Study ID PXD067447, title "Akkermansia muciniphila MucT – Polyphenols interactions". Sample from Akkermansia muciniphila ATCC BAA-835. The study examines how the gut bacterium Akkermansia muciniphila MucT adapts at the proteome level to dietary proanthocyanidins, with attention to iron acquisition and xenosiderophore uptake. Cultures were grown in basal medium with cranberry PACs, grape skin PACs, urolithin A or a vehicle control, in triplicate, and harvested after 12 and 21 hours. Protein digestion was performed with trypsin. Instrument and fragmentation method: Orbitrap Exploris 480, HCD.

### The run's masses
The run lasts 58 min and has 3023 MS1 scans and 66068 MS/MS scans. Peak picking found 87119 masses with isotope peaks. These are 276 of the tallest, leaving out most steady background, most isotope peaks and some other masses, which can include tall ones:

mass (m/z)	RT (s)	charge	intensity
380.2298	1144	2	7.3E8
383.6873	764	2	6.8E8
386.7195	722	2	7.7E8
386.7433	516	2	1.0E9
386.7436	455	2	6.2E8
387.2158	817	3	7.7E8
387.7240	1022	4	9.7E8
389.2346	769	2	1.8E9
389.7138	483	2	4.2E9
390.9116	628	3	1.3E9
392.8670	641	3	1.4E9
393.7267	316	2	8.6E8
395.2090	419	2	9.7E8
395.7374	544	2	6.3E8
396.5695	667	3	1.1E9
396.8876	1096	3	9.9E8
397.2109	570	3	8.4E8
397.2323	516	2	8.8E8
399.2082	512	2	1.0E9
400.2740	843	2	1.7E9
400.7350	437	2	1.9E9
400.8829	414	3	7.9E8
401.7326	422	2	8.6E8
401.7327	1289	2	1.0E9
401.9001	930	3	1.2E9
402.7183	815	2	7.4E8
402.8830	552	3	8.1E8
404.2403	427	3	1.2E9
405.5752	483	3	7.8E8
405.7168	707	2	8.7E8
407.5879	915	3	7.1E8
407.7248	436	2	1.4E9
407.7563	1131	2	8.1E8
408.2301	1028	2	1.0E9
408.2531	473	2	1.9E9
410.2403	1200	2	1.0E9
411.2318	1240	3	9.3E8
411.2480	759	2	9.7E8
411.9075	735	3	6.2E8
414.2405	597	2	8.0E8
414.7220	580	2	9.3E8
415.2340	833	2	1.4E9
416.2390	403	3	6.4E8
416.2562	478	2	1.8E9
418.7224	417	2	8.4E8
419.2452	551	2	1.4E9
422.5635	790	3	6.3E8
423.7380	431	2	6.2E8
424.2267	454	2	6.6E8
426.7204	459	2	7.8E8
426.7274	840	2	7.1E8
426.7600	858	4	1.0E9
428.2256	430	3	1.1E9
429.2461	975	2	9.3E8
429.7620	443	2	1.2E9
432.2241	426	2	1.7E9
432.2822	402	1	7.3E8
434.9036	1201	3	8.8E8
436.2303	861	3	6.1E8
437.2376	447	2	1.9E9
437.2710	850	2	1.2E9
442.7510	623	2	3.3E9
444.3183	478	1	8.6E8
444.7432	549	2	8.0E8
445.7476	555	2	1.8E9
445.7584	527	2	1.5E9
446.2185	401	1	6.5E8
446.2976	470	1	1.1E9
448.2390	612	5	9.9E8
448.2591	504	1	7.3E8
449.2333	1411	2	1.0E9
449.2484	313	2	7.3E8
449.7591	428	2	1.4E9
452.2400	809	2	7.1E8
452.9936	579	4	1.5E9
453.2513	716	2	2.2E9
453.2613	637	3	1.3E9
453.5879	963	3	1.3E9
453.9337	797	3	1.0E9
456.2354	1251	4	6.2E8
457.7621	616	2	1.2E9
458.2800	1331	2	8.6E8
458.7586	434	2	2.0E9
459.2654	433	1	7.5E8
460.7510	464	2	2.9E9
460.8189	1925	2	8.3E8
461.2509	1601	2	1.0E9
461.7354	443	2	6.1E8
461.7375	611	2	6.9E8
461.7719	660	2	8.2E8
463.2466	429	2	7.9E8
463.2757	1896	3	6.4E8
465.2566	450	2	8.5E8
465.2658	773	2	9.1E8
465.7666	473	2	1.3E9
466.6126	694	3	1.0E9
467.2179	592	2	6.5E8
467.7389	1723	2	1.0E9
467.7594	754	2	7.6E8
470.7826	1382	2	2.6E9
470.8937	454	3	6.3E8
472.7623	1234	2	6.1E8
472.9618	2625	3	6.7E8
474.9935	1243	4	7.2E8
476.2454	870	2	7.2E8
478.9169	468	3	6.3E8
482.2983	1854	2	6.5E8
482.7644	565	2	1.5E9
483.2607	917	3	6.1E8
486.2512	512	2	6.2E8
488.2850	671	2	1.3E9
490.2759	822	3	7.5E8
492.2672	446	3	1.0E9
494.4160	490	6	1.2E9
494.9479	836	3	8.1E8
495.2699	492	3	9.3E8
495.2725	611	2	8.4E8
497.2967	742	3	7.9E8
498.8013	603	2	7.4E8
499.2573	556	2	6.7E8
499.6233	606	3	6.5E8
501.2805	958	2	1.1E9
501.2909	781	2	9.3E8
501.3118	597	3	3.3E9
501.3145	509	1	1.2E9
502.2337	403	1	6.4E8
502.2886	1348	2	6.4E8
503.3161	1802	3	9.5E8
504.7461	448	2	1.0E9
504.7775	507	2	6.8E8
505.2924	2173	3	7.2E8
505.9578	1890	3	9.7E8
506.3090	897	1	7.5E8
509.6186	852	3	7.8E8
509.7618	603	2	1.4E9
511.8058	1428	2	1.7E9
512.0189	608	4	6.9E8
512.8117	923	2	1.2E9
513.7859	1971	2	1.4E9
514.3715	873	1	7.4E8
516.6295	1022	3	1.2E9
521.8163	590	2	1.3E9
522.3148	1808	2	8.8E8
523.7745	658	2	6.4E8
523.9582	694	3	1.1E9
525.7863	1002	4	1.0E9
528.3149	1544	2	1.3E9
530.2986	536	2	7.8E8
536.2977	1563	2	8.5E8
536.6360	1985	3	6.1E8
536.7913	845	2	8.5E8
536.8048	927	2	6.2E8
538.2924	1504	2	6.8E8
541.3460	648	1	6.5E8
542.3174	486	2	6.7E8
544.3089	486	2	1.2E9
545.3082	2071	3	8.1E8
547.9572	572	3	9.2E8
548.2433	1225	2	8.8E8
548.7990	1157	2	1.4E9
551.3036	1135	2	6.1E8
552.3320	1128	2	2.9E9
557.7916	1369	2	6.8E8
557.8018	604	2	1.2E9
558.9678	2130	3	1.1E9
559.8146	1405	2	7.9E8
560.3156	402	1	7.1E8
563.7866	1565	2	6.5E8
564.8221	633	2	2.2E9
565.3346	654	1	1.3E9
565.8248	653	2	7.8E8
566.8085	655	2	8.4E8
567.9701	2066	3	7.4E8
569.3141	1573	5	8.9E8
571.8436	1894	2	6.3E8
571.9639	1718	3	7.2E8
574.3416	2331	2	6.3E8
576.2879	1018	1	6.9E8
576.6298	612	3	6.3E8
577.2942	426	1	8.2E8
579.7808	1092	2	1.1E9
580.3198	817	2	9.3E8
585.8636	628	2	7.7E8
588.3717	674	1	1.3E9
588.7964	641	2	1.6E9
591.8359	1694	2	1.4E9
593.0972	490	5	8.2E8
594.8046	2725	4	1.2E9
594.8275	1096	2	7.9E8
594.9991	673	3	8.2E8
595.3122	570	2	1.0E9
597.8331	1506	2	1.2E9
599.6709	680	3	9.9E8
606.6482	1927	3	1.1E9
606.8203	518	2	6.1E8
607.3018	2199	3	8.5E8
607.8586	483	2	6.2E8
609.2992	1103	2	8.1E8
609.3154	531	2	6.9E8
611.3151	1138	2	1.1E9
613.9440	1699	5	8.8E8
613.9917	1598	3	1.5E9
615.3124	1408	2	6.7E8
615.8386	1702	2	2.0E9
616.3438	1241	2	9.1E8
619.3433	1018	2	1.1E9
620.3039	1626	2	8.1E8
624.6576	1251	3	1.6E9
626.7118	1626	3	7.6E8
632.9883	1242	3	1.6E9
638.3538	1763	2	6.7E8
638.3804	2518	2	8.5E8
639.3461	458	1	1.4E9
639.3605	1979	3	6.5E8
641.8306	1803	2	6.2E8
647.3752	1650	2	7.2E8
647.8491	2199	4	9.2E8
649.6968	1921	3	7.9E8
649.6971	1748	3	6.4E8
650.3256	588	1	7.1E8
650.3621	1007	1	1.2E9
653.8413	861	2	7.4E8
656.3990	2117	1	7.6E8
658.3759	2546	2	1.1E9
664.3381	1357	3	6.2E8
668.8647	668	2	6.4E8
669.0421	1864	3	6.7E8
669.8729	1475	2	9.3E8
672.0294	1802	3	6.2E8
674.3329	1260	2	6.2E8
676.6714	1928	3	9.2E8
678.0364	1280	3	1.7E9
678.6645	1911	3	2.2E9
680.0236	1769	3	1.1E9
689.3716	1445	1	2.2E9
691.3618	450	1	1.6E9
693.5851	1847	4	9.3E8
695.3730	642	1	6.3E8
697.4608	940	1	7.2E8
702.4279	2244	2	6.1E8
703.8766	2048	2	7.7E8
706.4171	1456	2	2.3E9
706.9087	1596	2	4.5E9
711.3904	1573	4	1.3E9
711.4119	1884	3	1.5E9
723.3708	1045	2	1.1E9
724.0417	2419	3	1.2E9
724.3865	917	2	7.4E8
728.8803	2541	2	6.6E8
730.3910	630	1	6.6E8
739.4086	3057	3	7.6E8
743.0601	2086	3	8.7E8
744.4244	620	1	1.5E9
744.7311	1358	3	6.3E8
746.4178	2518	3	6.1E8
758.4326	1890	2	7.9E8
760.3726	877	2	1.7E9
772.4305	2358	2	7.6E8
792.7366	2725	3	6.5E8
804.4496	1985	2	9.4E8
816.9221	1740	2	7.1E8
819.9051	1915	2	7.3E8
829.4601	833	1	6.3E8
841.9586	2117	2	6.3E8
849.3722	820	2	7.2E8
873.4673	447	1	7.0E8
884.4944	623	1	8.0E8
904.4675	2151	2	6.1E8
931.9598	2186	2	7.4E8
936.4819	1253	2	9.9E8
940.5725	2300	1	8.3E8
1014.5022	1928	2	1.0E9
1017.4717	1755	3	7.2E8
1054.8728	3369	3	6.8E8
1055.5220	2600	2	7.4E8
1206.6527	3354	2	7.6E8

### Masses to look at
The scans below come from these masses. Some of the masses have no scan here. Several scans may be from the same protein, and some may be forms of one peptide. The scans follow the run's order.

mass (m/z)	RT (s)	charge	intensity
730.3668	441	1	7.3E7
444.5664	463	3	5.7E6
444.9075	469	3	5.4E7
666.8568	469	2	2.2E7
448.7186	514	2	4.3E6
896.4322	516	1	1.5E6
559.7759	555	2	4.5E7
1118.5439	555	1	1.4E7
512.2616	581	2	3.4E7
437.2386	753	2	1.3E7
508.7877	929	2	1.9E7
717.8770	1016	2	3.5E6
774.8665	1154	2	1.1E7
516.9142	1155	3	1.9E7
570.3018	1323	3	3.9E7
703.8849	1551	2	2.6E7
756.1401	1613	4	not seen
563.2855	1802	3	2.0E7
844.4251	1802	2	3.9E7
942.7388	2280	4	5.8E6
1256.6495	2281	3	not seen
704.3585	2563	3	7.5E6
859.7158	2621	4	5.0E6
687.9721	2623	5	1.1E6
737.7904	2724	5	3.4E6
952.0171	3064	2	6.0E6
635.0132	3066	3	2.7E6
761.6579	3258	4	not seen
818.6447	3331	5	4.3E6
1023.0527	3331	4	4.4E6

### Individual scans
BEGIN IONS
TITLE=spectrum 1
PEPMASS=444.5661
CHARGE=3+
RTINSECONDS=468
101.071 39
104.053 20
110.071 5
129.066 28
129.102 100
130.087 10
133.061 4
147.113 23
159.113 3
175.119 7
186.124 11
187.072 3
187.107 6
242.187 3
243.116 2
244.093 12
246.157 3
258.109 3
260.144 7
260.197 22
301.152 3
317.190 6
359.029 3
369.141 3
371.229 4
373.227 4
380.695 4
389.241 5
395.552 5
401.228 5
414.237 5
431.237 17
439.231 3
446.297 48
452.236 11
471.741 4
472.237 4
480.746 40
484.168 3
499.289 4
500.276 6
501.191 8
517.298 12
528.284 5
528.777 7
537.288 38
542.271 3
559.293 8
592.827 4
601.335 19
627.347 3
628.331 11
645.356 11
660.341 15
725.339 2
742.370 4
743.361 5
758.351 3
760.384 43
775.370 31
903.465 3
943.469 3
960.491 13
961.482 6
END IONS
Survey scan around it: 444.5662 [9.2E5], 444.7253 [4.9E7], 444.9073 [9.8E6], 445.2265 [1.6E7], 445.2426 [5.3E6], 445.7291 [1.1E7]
Candidate peptides: unknown

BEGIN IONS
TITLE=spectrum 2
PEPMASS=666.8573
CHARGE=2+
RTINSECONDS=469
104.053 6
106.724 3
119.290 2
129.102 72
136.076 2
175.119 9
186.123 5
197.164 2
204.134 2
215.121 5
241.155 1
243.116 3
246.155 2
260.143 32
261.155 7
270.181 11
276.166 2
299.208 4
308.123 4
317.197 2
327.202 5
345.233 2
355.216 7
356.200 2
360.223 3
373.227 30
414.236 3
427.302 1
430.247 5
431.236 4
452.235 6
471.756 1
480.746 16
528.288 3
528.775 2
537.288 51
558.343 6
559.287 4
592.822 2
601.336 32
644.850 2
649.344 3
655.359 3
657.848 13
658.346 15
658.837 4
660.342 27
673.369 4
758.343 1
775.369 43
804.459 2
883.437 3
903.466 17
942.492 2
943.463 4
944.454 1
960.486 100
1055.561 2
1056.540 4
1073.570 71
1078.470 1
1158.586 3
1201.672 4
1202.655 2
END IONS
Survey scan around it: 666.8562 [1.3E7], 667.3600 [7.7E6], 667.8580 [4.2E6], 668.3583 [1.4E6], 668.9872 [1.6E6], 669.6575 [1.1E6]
Candidate peptides:
* MKIGKDTQNAAR (confident)
Peaks accounted for: {"immonium M": 104.053, "y1": 175.119, "int(GK)": 186.123, "b2-17": 243.116, "y2": 246.155, "b2": 260.143, "int(KIG)": 299.208, "y3": 317.197, "a3": 345.233, "b3-18": 355.216, "b3-17": 356.200, "b3": 373.227, "int(IGKD)": 414.236, "int(KIGK)": 427.302, "b4": 430.247, "y4": 431.236, "y8^2+": 452.235, "y9^2+": 480.746, "y10-18^2+": 528.288, "y10-17^2+": 528.775, "y10^2+": 537.288, "b5": 558.343, "y11-17^2+": 592.822, "y11^2+": 601.336, "b6-18": 655.359, "p-18^2+": 657.848, "p-17^2+": 658.346, "y6": 660.342, "b6": 673.369, "y7-17": 758.343, "y7": 775.369, "y8": 903.466, "y9-17": 943.463, "y9": 960.486, "y10-18": 1055.561, "y10-17": 1056.540, "y10": 1073.570, "b11": 1158.586, "y11": 1201.672}

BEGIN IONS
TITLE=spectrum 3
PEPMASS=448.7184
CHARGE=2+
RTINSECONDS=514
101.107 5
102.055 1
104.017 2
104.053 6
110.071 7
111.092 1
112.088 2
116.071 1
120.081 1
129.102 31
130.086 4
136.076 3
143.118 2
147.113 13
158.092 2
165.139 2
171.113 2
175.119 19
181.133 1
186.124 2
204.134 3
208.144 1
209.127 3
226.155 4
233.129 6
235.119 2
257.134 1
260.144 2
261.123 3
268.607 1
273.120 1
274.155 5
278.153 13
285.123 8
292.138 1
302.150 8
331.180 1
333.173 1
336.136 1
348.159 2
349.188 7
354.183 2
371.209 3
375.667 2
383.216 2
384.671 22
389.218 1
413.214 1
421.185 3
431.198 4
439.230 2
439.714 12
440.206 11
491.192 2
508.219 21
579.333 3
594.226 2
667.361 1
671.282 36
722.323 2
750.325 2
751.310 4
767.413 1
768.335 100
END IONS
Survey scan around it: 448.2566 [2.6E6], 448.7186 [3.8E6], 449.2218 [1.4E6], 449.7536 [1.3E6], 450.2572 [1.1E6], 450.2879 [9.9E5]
Candidate peptides:
* KPYSMDR (confident)
Peaks accounted for: {"a1": 101.107, "immonium M": 104.053, "immonium R-17": 112.088, "immonium Y": 136.076, "y1-17": 158.092, "y1": 175.119, "b2-18": 208.144, "b2-17": 209.127, "b2": 226.155, "int(PY-28)": 233.129, "int(PY)": 261.123, "y2-17": 273.120, "b3-18": 371.209, "y6-18^2+": 375.667, "y6^2+": 384.671, "b3": 389.218, "y3": 421.185, "p-18^2+": 439.714, "p-17^2+": 440.206, "y4-17": 491.192, "y4": 508.219, "int(PYSMD)": 594.226, "y5": 671.282, "b6": 722.323, "y6-18": 750.325, "y6-17": 751.310, "y6": 768.335}

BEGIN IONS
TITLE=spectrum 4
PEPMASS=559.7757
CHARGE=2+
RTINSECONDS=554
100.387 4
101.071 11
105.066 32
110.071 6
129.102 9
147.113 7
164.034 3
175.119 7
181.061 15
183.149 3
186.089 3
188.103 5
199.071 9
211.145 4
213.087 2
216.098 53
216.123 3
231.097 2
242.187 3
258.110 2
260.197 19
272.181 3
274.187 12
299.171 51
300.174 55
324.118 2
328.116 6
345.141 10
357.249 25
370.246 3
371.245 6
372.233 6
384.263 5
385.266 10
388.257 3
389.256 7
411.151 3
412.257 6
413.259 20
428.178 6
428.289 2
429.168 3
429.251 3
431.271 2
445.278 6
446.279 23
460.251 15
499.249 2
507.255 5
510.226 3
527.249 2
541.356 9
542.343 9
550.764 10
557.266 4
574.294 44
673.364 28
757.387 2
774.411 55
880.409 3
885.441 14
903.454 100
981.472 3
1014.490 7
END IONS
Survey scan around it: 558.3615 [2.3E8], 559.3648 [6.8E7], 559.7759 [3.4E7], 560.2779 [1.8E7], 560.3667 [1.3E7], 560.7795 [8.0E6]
Candidate peptides:
* SQETVNGEVR (confident)
Peaks accounted for: {"immonium Q": 101.071, "y1": 175.119, "a2": 188.103, "b2-17": 199.071, "int(ET-18)": 213.087, "b2": 216.098, "int(ET)": 231.097, "int(QE)": 258.110, "y2": 274.187, "b3-17": 328.116, "b3": 345.141, "b4-18": 428.178, "y4": 460.251, "y9-18^2+": 507.255, "b5-18": 527.249, "p-18^2+": 550.764, "y5-17": 557.266, "y5": 574.294, "y6": 673.364, "y7-17": 757.387, "y7": 774.411, "y8-18": 885.441, "y8": 903.454, "y9-17": 1014.490}

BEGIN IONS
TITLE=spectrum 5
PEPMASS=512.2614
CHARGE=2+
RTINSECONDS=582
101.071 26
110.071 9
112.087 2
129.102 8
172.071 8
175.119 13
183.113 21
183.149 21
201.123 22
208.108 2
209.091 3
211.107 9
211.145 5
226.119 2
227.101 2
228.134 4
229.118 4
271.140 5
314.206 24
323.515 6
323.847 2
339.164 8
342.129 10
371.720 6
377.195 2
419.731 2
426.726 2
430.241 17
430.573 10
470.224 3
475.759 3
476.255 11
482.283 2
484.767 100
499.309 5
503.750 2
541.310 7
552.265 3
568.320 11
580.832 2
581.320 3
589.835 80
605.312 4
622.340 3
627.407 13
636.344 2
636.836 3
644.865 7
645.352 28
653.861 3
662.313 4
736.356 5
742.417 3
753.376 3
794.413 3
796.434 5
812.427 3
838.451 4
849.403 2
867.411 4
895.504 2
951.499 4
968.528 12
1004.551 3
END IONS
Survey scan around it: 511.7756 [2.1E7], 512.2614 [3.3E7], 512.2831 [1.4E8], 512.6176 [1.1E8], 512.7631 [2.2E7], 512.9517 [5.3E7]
Candidate peptides:
* GNVMYAGRR (probable)
Peaks accounted for: {"immonium R-17": 112.087, "b2": 172.071, "y1": 175.119, "b3": 271.140, "y6^2+": 377.195, "y7^2+": 426.726, "p-17^2+": 503.750, "y5-17": 605.312, "y5": 622.340, "y6-17": 736.356, "y6": 753.376, "b8": 849.403}

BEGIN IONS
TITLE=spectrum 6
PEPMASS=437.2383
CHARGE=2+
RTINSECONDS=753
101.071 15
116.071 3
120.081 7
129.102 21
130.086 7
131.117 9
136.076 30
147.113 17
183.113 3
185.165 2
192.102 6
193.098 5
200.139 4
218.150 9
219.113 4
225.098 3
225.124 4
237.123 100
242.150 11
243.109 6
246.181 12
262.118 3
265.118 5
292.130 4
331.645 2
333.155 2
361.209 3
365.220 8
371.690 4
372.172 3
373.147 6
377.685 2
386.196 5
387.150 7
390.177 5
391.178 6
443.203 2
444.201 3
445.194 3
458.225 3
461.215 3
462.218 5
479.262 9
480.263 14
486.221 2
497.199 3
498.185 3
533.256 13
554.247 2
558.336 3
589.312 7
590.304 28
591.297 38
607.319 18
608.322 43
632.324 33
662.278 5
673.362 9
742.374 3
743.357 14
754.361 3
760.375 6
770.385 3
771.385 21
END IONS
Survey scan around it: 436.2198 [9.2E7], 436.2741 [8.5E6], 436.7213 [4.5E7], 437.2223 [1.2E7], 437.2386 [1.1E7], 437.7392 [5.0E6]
Candidate peptides:
* IQVGDDVK (confident)
Peaks accounted for: {"immonium Q": 101.071, "y1-18": 129.102, "y1-17": 130.086, "y1": 147.113, "b2-17": 225.124, "b2": 242.150, "y2": 246.181, "y3": 361.209, "y7-18^2+": 371.690, "int(VGDD)": 387.150, "y4-18": 458.225, "y5": 533.256, "y6": 632.324, "y7-18": 742.374, "y7-17": 743.357}
Likely co-fragmented peptide: TYQNFAK/2 at m/z 436.22, with y2 218.150, b2 265.118, y3 365.220, y4 479.262, y5 607.319, y6 770.385

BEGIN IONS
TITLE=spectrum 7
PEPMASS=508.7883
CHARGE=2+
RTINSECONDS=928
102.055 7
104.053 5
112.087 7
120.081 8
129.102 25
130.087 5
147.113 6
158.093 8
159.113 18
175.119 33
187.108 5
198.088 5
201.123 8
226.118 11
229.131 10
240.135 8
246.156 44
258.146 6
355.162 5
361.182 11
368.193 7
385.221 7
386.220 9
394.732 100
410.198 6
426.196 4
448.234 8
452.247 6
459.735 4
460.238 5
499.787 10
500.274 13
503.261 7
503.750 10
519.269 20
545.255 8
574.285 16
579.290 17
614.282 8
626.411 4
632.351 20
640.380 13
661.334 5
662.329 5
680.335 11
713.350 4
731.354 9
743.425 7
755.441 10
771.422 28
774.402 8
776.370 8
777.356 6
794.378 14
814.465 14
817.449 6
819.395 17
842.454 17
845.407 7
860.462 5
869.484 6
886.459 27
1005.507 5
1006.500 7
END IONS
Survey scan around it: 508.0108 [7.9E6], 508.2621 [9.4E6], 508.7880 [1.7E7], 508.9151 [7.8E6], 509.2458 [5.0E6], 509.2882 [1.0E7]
Candidate peptides:
* IDRLAAMAR (confident)
Peaks accounted for: {"immonium M": 104.053, "immonium R-17": 112.087, "y1-17": 158.093, "y1": 175.119, "a2": 201.123, "y2-17": 229.131, "y2": 246.156, "b3-17": 368.193, "b3": 385.221, "b7^2+": 386.220, "y7^2+": 394.732, "y4": 448.234, "y8^2+": 452.247, "p-18^2+": 499.787, "p-17^2+": 500.274, "y5": 519.269, "y6": 632.351, "b6": 640.380, "a7": 743.425, "b7": 771.422, "a8": 814.465, "b8": 842.454, "y8-17": 886.459}
Likely co-fragmented peptide: KEGTESVNTAFDAR/3 at m/z 508.91, with b2 258.146, y3 361.182, b5 545.255, y5 579.290, y6 680.335, b7 731.354, y7 794.378, b8 845.407

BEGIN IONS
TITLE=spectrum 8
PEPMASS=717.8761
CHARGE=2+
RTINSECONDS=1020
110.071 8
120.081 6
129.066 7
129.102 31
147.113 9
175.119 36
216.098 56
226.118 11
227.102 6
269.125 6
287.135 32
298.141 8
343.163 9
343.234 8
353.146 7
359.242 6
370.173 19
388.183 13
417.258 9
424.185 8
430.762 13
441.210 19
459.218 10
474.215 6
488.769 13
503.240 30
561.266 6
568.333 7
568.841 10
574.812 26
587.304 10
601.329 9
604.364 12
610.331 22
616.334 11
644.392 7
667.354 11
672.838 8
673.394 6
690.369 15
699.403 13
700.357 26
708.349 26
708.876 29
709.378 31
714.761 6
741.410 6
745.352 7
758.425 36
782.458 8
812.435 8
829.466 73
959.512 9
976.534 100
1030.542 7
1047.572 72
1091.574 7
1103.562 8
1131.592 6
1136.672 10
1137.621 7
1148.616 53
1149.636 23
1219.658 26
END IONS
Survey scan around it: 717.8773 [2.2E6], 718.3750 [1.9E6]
Candidate peptides:
* TNATAFANNLNKR (confident)
Peaks accounted for: {"immonium F": 120.081, "y1": 175.119, "b2": 216.098, "b3-18": 269.125, "b3": 287.135, "b4-18": 370.173, "b4": 388.183, "y3": 417.258, "b5-18": 441.210, "b5": 459.218, "y8^2+": 488.769, "y10^2+": 574.812, "y11-18^2+": 601.329, "y11^2+": 610.331, "y5": 644.392, "y12^2+": 667.354, "p-18^2+": 708.876, "p-18^2+ 13C": 709.378, "y6-17": 741.410, "y6": 758.425, "y7-17": 812.435, "y7": 829.466, "y8-17": 959.512, "y8": 976.534, "y9-17": 1030.542, "y9": 1047.572, "y10-17": 1131.592, "y10": 1148.616, "y11": 1219.658}

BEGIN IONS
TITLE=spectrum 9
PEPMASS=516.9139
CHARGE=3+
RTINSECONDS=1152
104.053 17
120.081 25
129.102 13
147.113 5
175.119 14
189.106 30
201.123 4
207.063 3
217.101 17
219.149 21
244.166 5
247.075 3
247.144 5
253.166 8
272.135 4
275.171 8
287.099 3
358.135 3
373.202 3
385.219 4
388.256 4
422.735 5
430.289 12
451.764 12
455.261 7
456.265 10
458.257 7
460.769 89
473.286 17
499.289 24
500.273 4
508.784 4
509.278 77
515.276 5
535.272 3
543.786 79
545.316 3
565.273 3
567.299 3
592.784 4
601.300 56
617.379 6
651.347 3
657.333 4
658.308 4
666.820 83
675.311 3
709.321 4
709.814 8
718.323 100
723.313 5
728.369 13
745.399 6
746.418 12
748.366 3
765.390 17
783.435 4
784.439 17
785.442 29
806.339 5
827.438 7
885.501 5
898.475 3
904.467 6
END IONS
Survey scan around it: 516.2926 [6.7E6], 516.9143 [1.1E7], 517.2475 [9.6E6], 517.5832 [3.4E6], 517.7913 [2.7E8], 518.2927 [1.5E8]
Candidate peptides:
* LCMDGNAVAEDRVR (confident)
Peaks accounted for: {"immonium M": 104.053, "y1": 175.119, "a2": 189.106, "b2": 217.101, "int(MD)": 247.075, "int(DR)": 272.135, "int(DGN)": 287.099, "int(DGNA)": 358.135, "y6^2+": 373.202, "y7^2+": 422.735, "y3": 430.289, "y8^2+": 458.257, "y9^2+": 515.276, "y10-17^2+": 535.272, "y10^2+": 543.786, "y4": 545.316, "y11-17^2+": 592.784, "y11^2+": 601.300, "y5-17": 657.333, "y12-17^2+": 658.308, "y12^2+": 666.820, "y13-18^2+": 709.321, "y13-17^2+": 709.814, "y13^2+": 718.323, "y6-17": 728.369, "y6": 745.399, "y7-17": 827.438, "y8-17": 898.475}
Likely co-fragmented peptide: IRSLFERN/2 at m/z 517.79, with y4 565.273, b5 617.379, b6 746.418, y6 765.390

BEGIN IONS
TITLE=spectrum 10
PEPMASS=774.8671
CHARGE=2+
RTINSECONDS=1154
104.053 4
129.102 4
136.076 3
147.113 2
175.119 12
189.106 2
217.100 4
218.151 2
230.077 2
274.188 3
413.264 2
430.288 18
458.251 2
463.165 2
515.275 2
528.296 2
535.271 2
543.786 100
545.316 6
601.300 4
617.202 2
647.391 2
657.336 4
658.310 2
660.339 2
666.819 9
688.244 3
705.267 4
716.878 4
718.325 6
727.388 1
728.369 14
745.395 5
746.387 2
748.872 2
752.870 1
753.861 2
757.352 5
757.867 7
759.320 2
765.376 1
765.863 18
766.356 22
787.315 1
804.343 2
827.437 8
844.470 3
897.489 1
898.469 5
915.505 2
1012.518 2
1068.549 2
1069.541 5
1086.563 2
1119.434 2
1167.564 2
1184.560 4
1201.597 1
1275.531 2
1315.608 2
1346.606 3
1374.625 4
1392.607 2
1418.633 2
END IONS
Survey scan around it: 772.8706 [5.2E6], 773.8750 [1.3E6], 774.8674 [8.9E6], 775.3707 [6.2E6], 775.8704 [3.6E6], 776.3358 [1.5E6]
Same neutral mass as scan 9, at another charge and at about the same time. Shared peaks include scan 9's y4, y6, y8^2+, y9^2+, y10^2+, y11^2+, y12^2+ and y13^2+.
Candidate peptides:
* LCMDGNAVAEDRVR (confident)
Peaks accounted for: {"immonium M": 104.053, "y1": 175.119, "a2": 189.106, "b2": 217.100, "y2": 274.188, "y3-17": 413.264, "y3": 430.288, "y8^2+": 458.251, "b4": 463.165, "y9^2+": 515.275, "y10-17^2+": 535.271, "y10^2+": 543.786, "y4": 545.316, "y11^2+": 601.300, "b6-17": 617.202, "y5-17": 657.336, "y12-17^2+": 658.310, "y12^2+": 666.819, "b7-17": 688.244, "b7": 705.267, "y13^2+": 718.325, "y6-18": 727.388, "y6-17": 728.369, "y6": 745.395, "p-18^2+": 765.863, "p-17^2+": 766.356, "b8-17": 787.315, "b8": 804.343, "y7-17": 827.437, "y7": 844.470, "y8-18": 897.489, "y8-17": 898.469, "y8": 915.505, "y9-17": 1012.518, "y10-18": 1068.549, "y10-17": 1069.541, "y10": 1086.563, "b11": 1119.434, "y11-17": 1184.560, "y11": 1201.597, "y12-17": 1315.608, "b13": 1374.625}

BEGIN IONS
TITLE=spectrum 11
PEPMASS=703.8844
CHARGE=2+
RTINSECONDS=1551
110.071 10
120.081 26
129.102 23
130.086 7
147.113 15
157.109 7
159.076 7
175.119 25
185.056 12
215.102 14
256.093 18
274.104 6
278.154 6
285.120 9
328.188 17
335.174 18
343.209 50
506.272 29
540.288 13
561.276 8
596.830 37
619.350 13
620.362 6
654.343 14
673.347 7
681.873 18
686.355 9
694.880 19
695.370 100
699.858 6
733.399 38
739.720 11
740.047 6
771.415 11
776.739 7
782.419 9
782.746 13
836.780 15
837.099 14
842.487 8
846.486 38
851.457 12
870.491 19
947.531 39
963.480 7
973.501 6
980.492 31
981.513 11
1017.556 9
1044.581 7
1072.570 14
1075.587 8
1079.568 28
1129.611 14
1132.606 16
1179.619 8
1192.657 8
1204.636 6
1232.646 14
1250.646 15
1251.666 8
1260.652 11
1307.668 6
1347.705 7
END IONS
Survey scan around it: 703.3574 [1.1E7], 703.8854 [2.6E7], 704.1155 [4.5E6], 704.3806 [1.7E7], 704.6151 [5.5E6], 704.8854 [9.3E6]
Candidate peptides:
* VDIVENRFVGMK (probable)
Peaks accounted for: {"immonium F": 120.081, "y1-18": 129.102, "y1-17": 130.086, "y1": 147.113, "b2": 215.102, "y2": 278.154, "b3": 328.188, "y3": 335.174, "y9^2+": 540.288, "y10^2+": 596.830, "y11^2+": 654.343, "p-18^2+": 694.880, "p-17^2+": 695.370, "y7": 851.457, "y8-17": 963.480, "b8": 973.501, "y8": 980.492, "a9": 1044.581, "b9": 1072.570, "y9": 1079.568, "b10": 1129.611, "y10": 1192.657, "a11": 1232.646, "b11": 1260.652, "y11": 1307.668}

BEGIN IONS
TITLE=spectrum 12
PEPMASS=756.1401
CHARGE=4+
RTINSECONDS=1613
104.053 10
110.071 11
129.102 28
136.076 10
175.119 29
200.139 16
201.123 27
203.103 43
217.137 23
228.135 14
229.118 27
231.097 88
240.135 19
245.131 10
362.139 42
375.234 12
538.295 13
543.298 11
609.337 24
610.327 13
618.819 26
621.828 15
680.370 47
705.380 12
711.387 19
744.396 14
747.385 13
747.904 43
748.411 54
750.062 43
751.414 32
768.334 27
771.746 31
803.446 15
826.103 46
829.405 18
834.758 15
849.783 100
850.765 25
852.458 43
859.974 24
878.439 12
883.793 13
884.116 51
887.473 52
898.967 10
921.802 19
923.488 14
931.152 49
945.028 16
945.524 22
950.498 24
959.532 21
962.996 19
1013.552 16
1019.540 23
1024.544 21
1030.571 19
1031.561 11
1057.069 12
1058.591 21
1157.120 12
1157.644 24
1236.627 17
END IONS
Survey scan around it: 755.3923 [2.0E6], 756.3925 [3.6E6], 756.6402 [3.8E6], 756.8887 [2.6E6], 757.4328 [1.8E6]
Candidate peptides:
* TEMIAYAESHGIPIRQSLKKPYSMDR (probable)
Peaks accounted for: {"immonium M": 104.053, "immonium H": 110.071, "immonium Y": 136.076, "y1": 175.119, "a2": 203.103, "b2": 231.097, "b3": 362.139, "y6": 768.334, "y20^3+": 771.746, "y21^3+": 826.103, "y22^3+": 849.783, "y14^2+": 859.974, "y23^3+": 887.473, "y24^3+": 931.152, "y16^2+": 945.028, "y16^2+ 13C": 945.524, "y17^2+": 1013.552, "y18^2+": 1057.069, "y20^2+": 1157.120}
Likely co-fragmented peptide: EVIQFREKPDTATAAAYLSR/3 at m/z 756.07, with b2 229.118, y3 375.234, y5 609.337, y6 680.370, y7 751.414, y8 852.458, y10 1024.544, b8 1030.571, y12 1236.627

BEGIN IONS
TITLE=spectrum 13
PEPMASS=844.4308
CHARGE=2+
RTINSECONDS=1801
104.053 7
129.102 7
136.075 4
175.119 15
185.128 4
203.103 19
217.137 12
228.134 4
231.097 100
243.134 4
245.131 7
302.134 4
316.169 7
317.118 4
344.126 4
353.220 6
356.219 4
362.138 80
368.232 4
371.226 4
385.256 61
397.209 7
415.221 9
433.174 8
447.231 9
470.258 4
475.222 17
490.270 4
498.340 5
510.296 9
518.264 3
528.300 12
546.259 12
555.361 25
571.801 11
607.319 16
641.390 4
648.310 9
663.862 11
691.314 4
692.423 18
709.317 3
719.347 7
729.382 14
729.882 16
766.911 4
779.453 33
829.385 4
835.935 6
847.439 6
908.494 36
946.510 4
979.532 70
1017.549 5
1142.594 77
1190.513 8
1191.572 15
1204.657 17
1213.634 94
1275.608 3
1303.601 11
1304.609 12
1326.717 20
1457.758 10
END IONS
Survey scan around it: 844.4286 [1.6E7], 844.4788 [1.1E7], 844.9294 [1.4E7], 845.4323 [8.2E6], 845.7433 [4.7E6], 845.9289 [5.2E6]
Relative to scan 12, the neutral mass is about 1333.68 Da lighter. Shared peaks include scan 12's b2, b3 and y1. Shifted by that mass, divided by the ion's charge: that scan's y20^2+ to 490.270 (y9^2+ here).
Candidate peptides:
* TEMIAYAESHGIPIR (confident)
Peaks accounted for: {"immonium M": 104.053, "immonium Y": 136.075, "y1": 175.119, "int(IA)": 185.128, "a2": 203.103, "int(MI-28)": 217.137, "b2": 231.097, "int(MI)": 245.131, "int(MIA)": 316.169, "b3-18": 344.126, "b3": 362.138, "y3-17": 368.232, "y3": 385.256, "a4": 447.231, "b4": 475.222, "y9^2+": 490.270, "y4": 498.340, "a5": 518.264, "b5": 546.259, "y5": 555.361, "y10^2+": 571.801, "y11^2+": 607.319, "y12^2+": 663.862, "b6-18": 691.314, "y6": 692.423, "b6": 709.317, "y13^2+": 729.382, "y13^2+ 13C": 729.882, "y7": 779.453, "y8": 908.494, "y9": 979.532, "y10": 1142.594, "b11": 1190.513, "y11": 1213.634, "a12": 1275.608, "b12": 1303.601, "b12 13C": 1304.609, "y12": 1326.717, "y13": 1457.758}

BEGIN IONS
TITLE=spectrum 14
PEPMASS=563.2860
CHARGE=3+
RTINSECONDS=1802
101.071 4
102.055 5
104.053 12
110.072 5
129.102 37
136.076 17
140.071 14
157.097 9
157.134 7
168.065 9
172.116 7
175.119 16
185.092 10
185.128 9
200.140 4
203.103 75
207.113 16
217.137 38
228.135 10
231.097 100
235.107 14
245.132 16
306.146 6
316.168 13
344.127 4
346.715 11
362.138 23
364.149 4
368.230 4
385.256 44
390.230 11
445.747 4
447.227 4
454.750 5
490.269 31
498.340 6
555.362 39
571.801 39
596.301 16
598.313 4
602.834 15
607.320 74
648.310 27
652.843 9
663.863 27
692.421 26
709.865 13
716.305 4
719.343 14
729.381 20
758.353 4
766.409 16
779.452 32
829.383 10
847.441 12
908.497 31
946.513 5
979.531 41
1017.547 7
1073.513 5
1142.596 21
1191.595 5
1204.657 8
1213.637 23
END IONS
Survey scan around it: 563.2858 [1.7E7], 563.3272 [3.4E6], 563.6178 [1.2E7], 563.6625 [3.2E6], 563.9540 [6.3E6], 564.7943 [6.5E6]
Same neutral mass as scan 13, in a different charge state and at about the same time. Recurring here: scan 13's y9, y9^2+, y10, y10^2+, y11, y11^2+, y12^2+ and y13^2+.
Candidate peptides:
* TEMIAYAESHGIPIR (confident)
Peaks accounted for: {"immonium E": 102.055, "immonium M": 104.053, "immonium H": 110.072, "immonium Y": 136.076, "int(IA-28)": 157.134, "y1": 175.119, "int(IA)": 185.128, "a2": 203.103, "int(AY-28)": 207.113, "int(MI-28)": 217.137, "b2": 231.097, "int(AY)": 235.107, "int(MI)": 245.132, "int(AYA)": 306.146, "int(MIA)": 316.168, "b3-18": 344.127, "y6^2+": 346.715, "b3": 362.138, "int(YAE)": 364.149, "y3-17": 368.230, "y3": 385.256, "y7^2+": 390.230, "y8-18^2+": 445.747, "y8^2+": 454.750, "y9^2+": 490.269, "y4": 498.340, "y5": 555.362, "y10^2+": 571.801, "y11-18^2+": 598.313, "y11^2+": 607.320, "y12^2+": 663.863, "y6": 692.421, "y13^2+": 729.381, "y7": 779.452, "y8": 908.497, "y9": 979.531, "y10": 1142.596, "y11": 1213.637}

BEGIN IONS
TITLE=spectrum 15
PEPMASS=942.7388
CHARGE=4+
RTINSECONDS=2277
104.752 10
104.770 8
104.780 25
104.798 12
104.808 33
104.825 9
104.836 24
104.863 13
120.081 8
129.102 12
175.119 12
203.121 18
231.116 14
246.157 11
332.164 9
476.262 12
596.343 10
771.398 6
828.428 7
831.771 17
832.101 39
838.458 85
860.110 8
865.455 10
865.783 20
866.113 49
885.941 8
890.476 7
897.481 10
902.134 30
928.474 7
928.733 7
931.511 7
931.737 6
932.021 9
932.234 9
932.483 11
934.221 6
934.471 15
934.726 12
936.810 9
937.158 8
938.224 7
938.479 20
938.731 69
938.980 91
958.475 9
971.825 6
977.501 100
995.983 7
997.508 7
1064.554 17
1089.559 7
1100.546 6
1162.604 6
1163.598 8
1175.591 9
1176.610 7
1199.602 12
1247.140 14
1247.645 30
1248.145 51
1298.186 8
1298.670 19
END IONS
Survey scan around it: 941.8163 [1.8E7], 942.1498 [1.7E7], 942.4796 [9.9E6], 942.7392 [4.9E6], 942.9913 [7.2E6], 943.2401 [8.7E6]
Candidate peptides:
* VIAPWRDPEFRQQFPGRTEMIAYAESHGIPIR (possible)
Peaks accounted for: {"immonium F": 120.081, "y1": 175.119, "b7": 838.458, "y8-18": 890.476, "y23^3+": 902.134, "p-17^4+": 938.479, "p-17^4+ 13C": 938.731, "p-17^4+ 13C2": 938.980, "y25^3+": 977.501, "b9": 1064.554}

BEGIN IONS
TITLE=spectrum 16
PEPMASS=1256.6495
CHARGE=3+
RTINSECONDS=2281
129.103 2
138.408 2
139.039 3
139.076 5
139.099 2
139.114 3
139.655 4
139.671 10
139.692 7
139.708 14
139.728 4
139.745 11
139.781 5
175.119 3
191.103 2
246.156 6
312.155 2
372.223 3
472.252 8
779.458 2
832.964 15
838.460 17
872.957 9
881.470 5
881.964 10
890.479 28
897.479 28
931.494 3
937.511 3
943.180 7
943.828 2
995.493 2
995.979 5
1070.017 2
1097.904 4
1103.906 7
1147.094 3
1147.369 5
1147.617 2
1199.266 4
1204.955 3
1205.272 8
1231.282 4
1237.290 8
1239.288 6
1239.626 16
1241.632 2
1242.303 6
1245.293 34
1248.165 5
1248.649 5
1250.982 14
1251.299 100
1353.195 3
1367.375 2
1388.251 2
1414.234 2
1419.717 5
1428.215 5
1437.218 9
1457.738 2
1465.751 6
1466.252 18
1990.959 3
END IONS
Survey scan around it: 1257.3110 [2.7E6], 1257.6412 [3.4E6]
Relative to scan 13, this peptide measures about 2080.08 Da heavier. Recurring here: scan 13's y1, y7 and y13.
Candidate peptides:
* VIAPWRDPEFRQQFPGRTEMIAYAESHGIPIR (possible)
Peaks accounted for: {"y1": 175.119, "y7": 779.458, "b7": 838.460, "y8-18": 890.479, "b19-18^2+": 1147.094, "p-17^3+": 1250.982, "y13": 1457.738, "y25^2+": 1465.751, "y25^2+ 13C": 1466.252}

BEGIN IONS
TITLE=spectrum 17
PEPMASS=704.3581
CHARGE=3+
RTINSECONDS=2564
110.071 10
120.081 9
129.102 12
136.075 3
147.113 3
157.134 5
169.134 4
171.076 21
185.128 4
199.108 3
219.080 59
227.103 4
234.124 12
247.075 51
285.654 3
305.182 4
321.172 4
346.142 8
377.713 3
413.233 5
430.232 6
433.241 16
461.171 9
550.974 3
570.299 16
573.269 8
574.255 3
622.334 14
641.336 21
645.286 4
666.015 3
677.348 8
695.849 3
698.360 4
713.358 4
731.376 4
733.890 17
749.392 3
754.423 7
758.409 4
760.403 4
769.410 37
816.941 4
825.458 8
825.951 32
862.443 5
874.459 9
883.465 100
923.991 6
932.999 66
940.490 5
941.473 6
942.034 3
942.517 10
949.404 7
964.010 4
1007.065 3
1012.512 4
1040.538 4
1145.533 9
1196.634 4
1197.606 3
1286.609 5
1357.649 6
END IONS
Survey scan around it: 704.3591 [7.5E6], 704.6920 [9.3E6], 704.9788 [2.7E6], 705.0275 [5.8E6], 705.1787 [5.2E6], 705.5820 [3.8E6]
Candidate peptides:
* DMVDLAIREGADAIAHGATGK (confident)
Peaks accounted for: {"immonium H": 110.071, "y1-18": 129.102, "y1": 147.113, "int(LA-28)": 157.134, "int(LA)": 185.128, "a2": 219.080, "b2": 247.075, "y6^2+": 285.654, "y3": 305.182, "y7^2+": 321.172, "b3": 346.142, "y8^2+": 377.713, "y9^2+": 413.233, "y5": 433.241, "b4": 461.171, "y6": 570.299, "b5": 574.255, "y19^3+": 622.334, "y7": 641.336, "b6": 645.286, "y20^3+": 666.015, "y14^2+": 677.348, "p-18^3+": 698.360, "y15^2+": 733.890, "y8": 754.423, "y16-18^2+": 760.403, "y16^2+": 769.410, "y17-18^2+": 816.941, "y9": 825.458, "y17^2+": 825.951, "y18-18^2+": 874.459, "y18^2+": 883.465, "y19-18^2+": 923.991, "y19^2+": 932.999, "y10": 940.490, "b12": 1286.609, "b13": 1357.649}

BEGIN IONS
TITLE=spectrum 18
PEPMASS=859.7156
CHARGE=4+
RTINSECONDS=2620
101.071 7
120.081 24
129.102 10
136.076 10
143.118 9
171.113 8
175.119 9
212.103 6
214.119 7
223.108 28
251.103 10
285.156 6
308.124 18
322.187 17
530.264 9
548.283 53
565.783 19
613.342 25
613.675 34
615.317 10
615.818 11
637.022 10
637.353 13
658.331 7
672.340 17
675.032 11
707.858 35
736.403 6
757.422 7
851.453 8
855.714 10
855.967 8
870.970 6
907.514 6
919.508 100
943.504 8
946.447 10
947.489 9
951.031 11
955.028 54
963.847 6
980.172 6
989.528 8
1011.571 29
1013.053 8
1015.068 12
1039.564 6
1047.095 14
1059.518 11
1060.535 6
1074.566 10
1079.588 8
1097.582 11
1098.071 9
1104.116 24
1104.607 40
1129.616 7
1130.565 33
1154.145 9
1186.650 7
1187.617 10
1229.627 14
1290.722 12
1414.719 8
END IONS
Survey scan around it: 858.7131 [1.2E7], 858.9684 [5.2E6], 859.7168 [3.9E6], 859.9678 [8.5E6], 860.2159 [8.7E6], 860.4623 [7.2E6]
Candidate peptides:
* GNDQVRFELAVNALAPNIKVIAPWRDPEFR (probable)
Peaks accounted for: {"immonium Q": 101.071, "immonium F": 120.081, "int(AV-28)": 143.118, "int(AV)": 171.113, "y1": 175.119, "int(PN)": 212.103, "int(VN)": 214.119, "int(AVN)": 285.156, "y2": 322.187, "b9^2+": 530.264, "y4": 548.283, "b10^2+": 565.783, "y15^3+": 613.342, "y15^3+ 13C": 613.675, "b11^2+": 615.317, "b11^2+ 13C": 615.818, "y16^3+": 637.022, "y16^3+ 13C": 637.353, "b12^2+": 672.340, "b13^2+": 707.858, "y19^3+": 736.403, "y12^2+": 757.422, "y14^2+": 870.970, "y15^2+": 919.508, "b8": 946.447, "y16^2+": 955.028, "y17^2+": 1011.571, "y18^2+": 1047.095, "b9": 1059.518, "y19^2+": 1104.116, "b10": 1130.565, "b11": 1229.627, "b13": 1414.719}

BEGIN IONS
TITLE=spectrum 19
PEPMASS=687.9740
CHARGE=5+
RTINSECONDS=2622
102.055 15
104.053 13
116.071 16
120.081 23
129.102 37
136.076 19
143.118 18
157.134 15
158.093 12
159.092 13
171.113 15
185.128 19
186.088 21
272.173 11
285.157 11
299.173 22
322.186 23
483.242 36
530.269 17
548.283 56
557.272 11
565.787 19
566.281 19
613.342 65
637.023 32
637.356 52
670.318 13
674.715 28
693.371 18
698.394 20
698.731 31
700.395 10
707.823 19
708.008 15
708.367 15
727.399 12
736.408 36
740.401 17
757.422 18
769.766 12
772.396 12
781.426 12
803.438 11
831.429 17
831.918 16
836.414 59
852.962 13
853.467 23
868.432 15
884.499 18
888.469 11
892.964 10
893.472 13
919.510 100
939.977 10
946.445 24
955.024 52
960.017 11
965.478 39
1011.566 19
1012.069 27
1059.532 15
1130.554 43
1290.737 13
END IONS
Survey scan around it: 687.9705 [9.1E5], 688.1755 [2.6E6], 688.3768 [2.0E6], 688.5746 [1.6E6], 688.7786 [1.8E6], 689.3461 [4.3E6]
The same neutral mass as scan 18, at another charge and at about the same time. The peaks in common include scan 18's y4, y12^2+, y15^2+, y15^3+, y16^2+, y16^3+, y17^2+ and y19^3+.
Candidate peptides:
* GNDQVRFELAVNALAPNIKVIAPWRDPEFR (probable)
Peaks accounted for: {"immonium E": 102.055, "immonium F": 120.081, "int(AV-28)": 143.118, "int(LA-28)": 157.134, "y1-17": 158.093, "immonium W": 159.092, "int(AV)": 171.113, "int(LA)": 185.128, "int(NA)": 186.088, "int(AVN)": 285.157, "int(NAL)": 299.173, "y2": 322.186, "b9^2+": 530.269, "y4": 548.283, "b10-17^2+": 557.272, "b10^2+": 565.787, "y15^3+": 613.342, "y16^3+": 637.023, "y16^3+ 13C": 637.356, "b6": 670.318, "y17^3+": 674.715, "y11^2+": 693.371, "y18^3+": 698.394, "y18^3+ 13C": 698.731, "y19^3+": 736.408, "y12^2+": 757.422, "y15^2+": 919.510, "b8": 946.445, "y16^2+": 955.024, "y17^2+": 1011.566, "y17^2+ 13C": 1012.069, "b9": 1059.532, "b10": 1130.554}

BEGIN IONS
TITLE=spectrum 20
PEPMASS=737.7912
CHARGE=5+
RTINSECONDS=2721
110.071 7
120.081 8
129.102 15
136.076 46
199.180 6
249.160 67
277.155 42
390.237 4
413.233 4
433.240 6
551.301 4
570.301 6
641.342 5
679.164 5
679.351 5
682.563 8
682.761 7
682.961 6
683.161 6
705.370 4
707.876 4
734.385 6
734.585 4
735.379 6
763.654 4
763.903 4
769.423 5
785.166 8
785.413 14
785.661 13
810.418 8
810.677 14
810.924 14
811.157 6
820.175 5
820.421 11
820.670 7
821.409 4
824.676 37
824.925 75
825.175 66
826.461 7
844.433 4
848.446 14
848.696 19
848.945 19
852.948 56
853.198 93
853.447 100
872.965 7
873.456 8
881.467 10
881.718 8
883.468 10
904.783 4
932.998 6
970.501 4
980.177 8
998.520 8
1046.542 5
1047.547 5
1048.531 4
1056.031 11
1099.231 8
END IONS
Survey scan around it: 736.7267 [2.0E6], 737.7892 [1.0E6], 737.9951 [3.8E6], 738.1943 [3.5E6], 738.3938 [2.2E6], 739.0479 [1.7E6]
Candidate peptides:
* YLLGTSIARPC(pam)ISKDMVDLAIREGADAIAHGATGK (unlikely)
Peaks accounted for: {"immonium H": 110.071, "y1-18": 129.102, "immonium Y": 136.076, "a2": 249.160, "b2": 277.155, "b3": 390.237, "y9^2+": 413.233, "y5": 433.240, "y6": 570.301, "y7": 641.342, "y33^5+": 682.563, "y33^5+ 13C": 682.761, "y33^5+ 13C2": 682.961, "y33^5+ 13C3": 683.161, "p-17^5+": 734.385, "p-17^5+ 13C": 734.585, "y18^2+": 883.468, "y19^2+": 932.998, "y20^2+": 998.520, "y30^3+": 1046.542, "y21^2+": 1056.031, "y32^3+": 1099.231}

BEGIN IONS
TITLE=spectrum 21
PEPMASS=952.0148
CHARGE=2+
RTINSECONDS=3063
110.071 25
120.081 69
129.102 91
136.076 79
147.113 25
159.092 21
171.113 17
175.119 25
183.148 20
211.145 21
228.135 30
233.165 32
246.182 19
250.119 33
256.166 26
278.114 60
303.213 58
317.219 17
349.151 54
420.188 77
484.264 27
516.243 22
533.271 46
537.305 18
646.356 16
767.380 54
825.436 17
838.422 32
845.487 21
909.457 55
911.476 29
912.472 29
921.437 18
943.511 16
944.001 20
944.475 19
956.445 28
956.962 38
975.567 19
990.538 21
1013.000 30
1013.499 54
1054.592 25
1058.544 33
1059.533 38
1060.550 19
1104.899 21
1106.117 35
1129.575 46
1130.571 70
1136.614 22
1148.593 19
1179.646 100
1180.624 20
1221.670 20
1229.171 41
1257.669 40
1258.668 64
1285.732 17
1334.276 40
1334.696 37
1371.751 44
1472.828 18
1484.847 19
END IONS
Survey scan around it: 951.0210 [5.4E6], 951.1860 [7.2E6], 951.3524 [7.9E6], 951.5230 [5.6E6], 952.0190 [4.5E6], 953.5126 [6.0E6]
Candidate peptides:
* NYAALLKAFSGMVGYAVK (confident)
Peaks accounted for: {"immonium F": 120.081, "y1-18": 129.102, "immonium Y": 136.076, "y1": 147.113, "y2": 246.182, "a2": 250.119, "int(AAL)": 256.166, "b2": 278.114, "y3": 317.219, "b3": 349.151, "b4": 420.188, "b5-17": 516.243, "b5": 533.271, "y5": 537.305, "b6": 646.356, "b8": 845.487, "y9": 911.476, "y9 13C": 912.472, "y10": 1058.544, "y11": 1129.575, "b11": 1136.614, "y12": 1257.669}

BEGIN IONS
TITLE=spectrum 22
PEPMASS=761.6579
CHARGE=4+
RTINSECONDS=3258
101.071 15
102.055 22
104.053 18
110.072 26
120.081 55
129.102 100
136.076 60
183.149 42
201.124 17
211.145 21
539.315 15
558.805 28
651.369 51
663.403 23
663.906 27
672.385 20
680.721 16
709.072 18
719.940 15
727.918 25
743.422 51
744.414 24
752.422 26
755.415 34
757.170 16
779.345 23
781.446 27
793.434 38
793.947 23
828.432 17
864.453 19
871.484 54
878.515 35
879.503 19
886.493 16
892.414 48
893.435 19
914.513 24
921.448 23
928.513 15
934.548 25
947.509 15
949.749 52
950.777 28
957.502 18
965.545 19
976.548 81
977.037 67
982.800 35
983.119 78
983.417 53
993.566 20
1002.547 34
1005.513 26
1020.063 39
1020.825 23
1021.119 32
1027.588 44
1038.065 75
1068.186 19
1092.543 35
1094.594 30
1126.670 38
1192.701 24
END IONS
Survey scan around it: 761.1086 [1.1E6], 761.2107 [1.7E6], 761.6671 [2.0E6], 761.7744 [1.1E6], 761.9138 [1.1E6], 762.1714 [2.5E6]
Candidate peptides:
* GERDGYTLLSPLGVMYVLNALGGKHGIGR (probable)
Peaks accounted for: {"immonium E": 102.055, "immonium M": 104.053, "immonium H": 110.072, "immonium Y": 136.076, "y5": 539.315, "y19^3+": 651.369, "y14^2+": 727.918, "p-18^4+": 757.170, "b7": 779.345, "y8": 781.446, "y15^2+": 793.434, "y17^2+": 871.484, "b8": 892.414, "y10": 965.545, "y19^2+": 976.548, "b9": 1005.513, "y20^2+": 1020.063, "b10": 1092.543, "y12": 1192.701}

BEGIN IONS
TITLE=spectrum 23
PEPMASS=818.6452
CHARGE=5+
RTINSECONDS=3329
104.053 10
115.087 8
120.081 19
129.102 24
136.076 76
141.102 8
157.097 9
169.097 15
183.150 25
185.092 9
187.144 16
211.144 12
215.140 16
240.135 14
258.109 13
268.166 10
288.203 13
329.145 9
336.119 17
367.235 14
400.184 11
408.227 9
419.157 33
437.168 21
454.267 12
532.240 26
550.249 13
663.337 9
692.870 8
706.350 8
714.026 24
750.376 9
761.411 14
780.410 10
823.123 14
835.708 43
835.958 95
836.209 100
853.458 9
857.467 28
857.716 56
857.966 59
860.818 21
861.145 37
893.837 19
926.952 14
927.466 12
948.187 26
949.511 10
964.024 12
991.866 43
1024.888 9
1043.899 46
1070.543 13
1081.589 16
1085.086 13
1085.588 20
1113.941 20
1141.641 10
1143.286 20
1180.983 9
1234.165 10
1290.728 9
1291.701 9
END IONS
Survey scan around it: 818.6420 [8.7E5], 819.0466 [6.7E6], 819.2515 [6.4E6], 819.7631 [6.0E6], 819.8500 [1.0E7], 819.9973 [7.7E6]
Candidate peptides:
* DGYTLLSPLGVMYVLNALGGKHGIGRVDIVENRFVGMK (probable)
Peaks accounted for: {"immonium M": 104.053, "immonium F": 120.081, "y1-18": 129.102, "immonium Y": 136.076, "int(GV)": 157.097, "int(PL-28)": 183.150, "int(SP)": 185.092, "int(TL-28)": 187.144, "int(PL)": 211.144, "int(TL)": 215.140, "int(PLG)": 268.166, "b3": 336.119, "int(PLGV)": 367.235, "b4-18": 419.157, "b4": 437.168, "b5-18": 532.240, "b5": 550.249, "b6": 663.337, "b7": 750.376, "y21^3+": 761.411, "y23^3+": 823.123, "y15-18^2+": 857.966, "y24^3+": 860.818, "y24^3+ 13C": 861.145, "y25^3+": 893.837, "y26^3+": 948.187, "y17^2+": 964.024, "y27^3+": 991.866, "y28^3+": 1024.888, "y29^3+": 1043.899, "y30^3+": 1081.589, "y20^2+": 1085.086, "y20^2+ 13C": 1085.588, "y31^3+": 1113.941, "y21^2+": 1141.641, "y23^2+": 1234.165, "y24^2+": 1290.728}

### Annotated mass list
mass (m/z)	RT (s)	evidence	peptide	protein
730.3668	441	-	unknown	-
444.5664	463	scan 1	unknown	-
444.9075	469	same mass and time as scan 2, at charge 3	MKIGKDTQNAAR	F0F1-type ATP synthase delta subunit-like protein (B2UNX7)
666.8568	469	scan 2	MKIGKDTQNAAR	F0F1-type ATP synthase delta subunit-like protein (B2UNX7)
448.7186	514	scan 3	KPYSMDR	argG
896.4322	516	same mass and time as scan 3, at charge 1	KPYSMDR	argG
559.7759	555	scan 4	SQETVNGEVR	argG
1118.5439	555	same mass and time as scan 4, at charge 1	SQETVNGEVR	argG
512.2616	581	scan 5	GNVMYAGRR	argG
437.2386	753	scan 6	IQVGDDVK	F0F1-type ATP synthase delta subunit-like protein (B2UNX7)
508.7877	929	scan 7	IDRLAAMAR	F0F1-type ATP synthase delta subunit-like protein (B2UNX7)
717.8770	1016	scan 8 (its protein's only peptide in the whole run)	TNATAFANNLNKR	Phage major capsid protein (B2UKN9) (rests on one peptide)
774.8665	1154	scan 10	LCMDGNAVAEDRVR	F0F1-type ATP synthase delta subunit-like protein (B2UNX7)
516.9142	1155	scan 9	LCMDGNAVAEDRVR	F0F1-type ATP synthase delta subunit-like protein (B2UNX7)
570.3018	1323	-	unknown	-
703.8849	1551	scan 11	VDIVENRFVGMK	argG
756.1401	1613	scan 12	TEMIAYAESHGIPIRQSLKKPYSMDR	argG
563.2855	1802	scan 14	TEMIAYAESHGIPIR	argG
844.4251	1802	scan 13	TEMIAYAESHGIPIR	argG
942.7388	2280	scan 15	VIAPWRDPEFRQQFPGRTEMIAYAESHGIPIR (uncertain)	argG, if the peptide is right
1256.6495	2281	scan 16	VIAPWRDPEFRQQFPGRTEMIAYAESHGIPIR (uncertain)	argG, if the peptide is right
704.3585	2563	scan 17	DMVDLAIREGADAIAHGATGK	argG
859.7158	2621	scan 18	GNDQVRFELAVNALAPNIKVIAPWRDPEFR	argG
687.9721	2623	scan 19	GNDQVRFELAVNALAPNIKVIAPWRDPEFR	argG
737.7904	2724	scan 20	YLLGTSIARPC(pam)ISKDMVDLAIREGADAIAHGATGK (only a guess)	argG, if the peptide is right
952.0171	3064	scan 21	NYAALLKAFSGMVGYAVK	F0F1-type ATP synthase delta subunit-like protein (B2UNX7)
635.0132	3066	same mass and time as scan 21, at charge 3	NYAALLKAFSGMVGYAVK	F0F1-type ATP synthase delta subunit-like protein (B2UNX7)
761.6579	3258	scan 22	GERDGYTLLSPLGVMYVLNALGGKHGIGR	argG
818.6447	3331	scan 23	DGYTLLSPLGVMYVLNALGGKHGIGRVDIVENRFVGMK	argG
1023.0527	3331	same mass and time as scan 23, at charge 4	DGYTLLSPLGVMYVLNALGGKHGIGRVDIVENRFVGMK	argG

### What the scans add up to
- Scans 2, 6, 7, 9, 10 and 21: 5 peptides of F0F1-type ATP synthase delta subunit-like protein (Amuc_0509, B2UNX7). These scans cover residues 1-12, 17-30, 43-60, 108-115 and 123-131 of its 135 residues.
- Scans 3, 4, 5, 11, 12, 13, 14, 17, 18, 19, 22 and 23: 10 peptides of Argininosuccinate synthase (argG, B2UP27). These scans cover residues 98-148, 155-180, 254-294, 358-367 and 373-381 of its 430 residues. Scans 15, 16 and 20 may belong here too.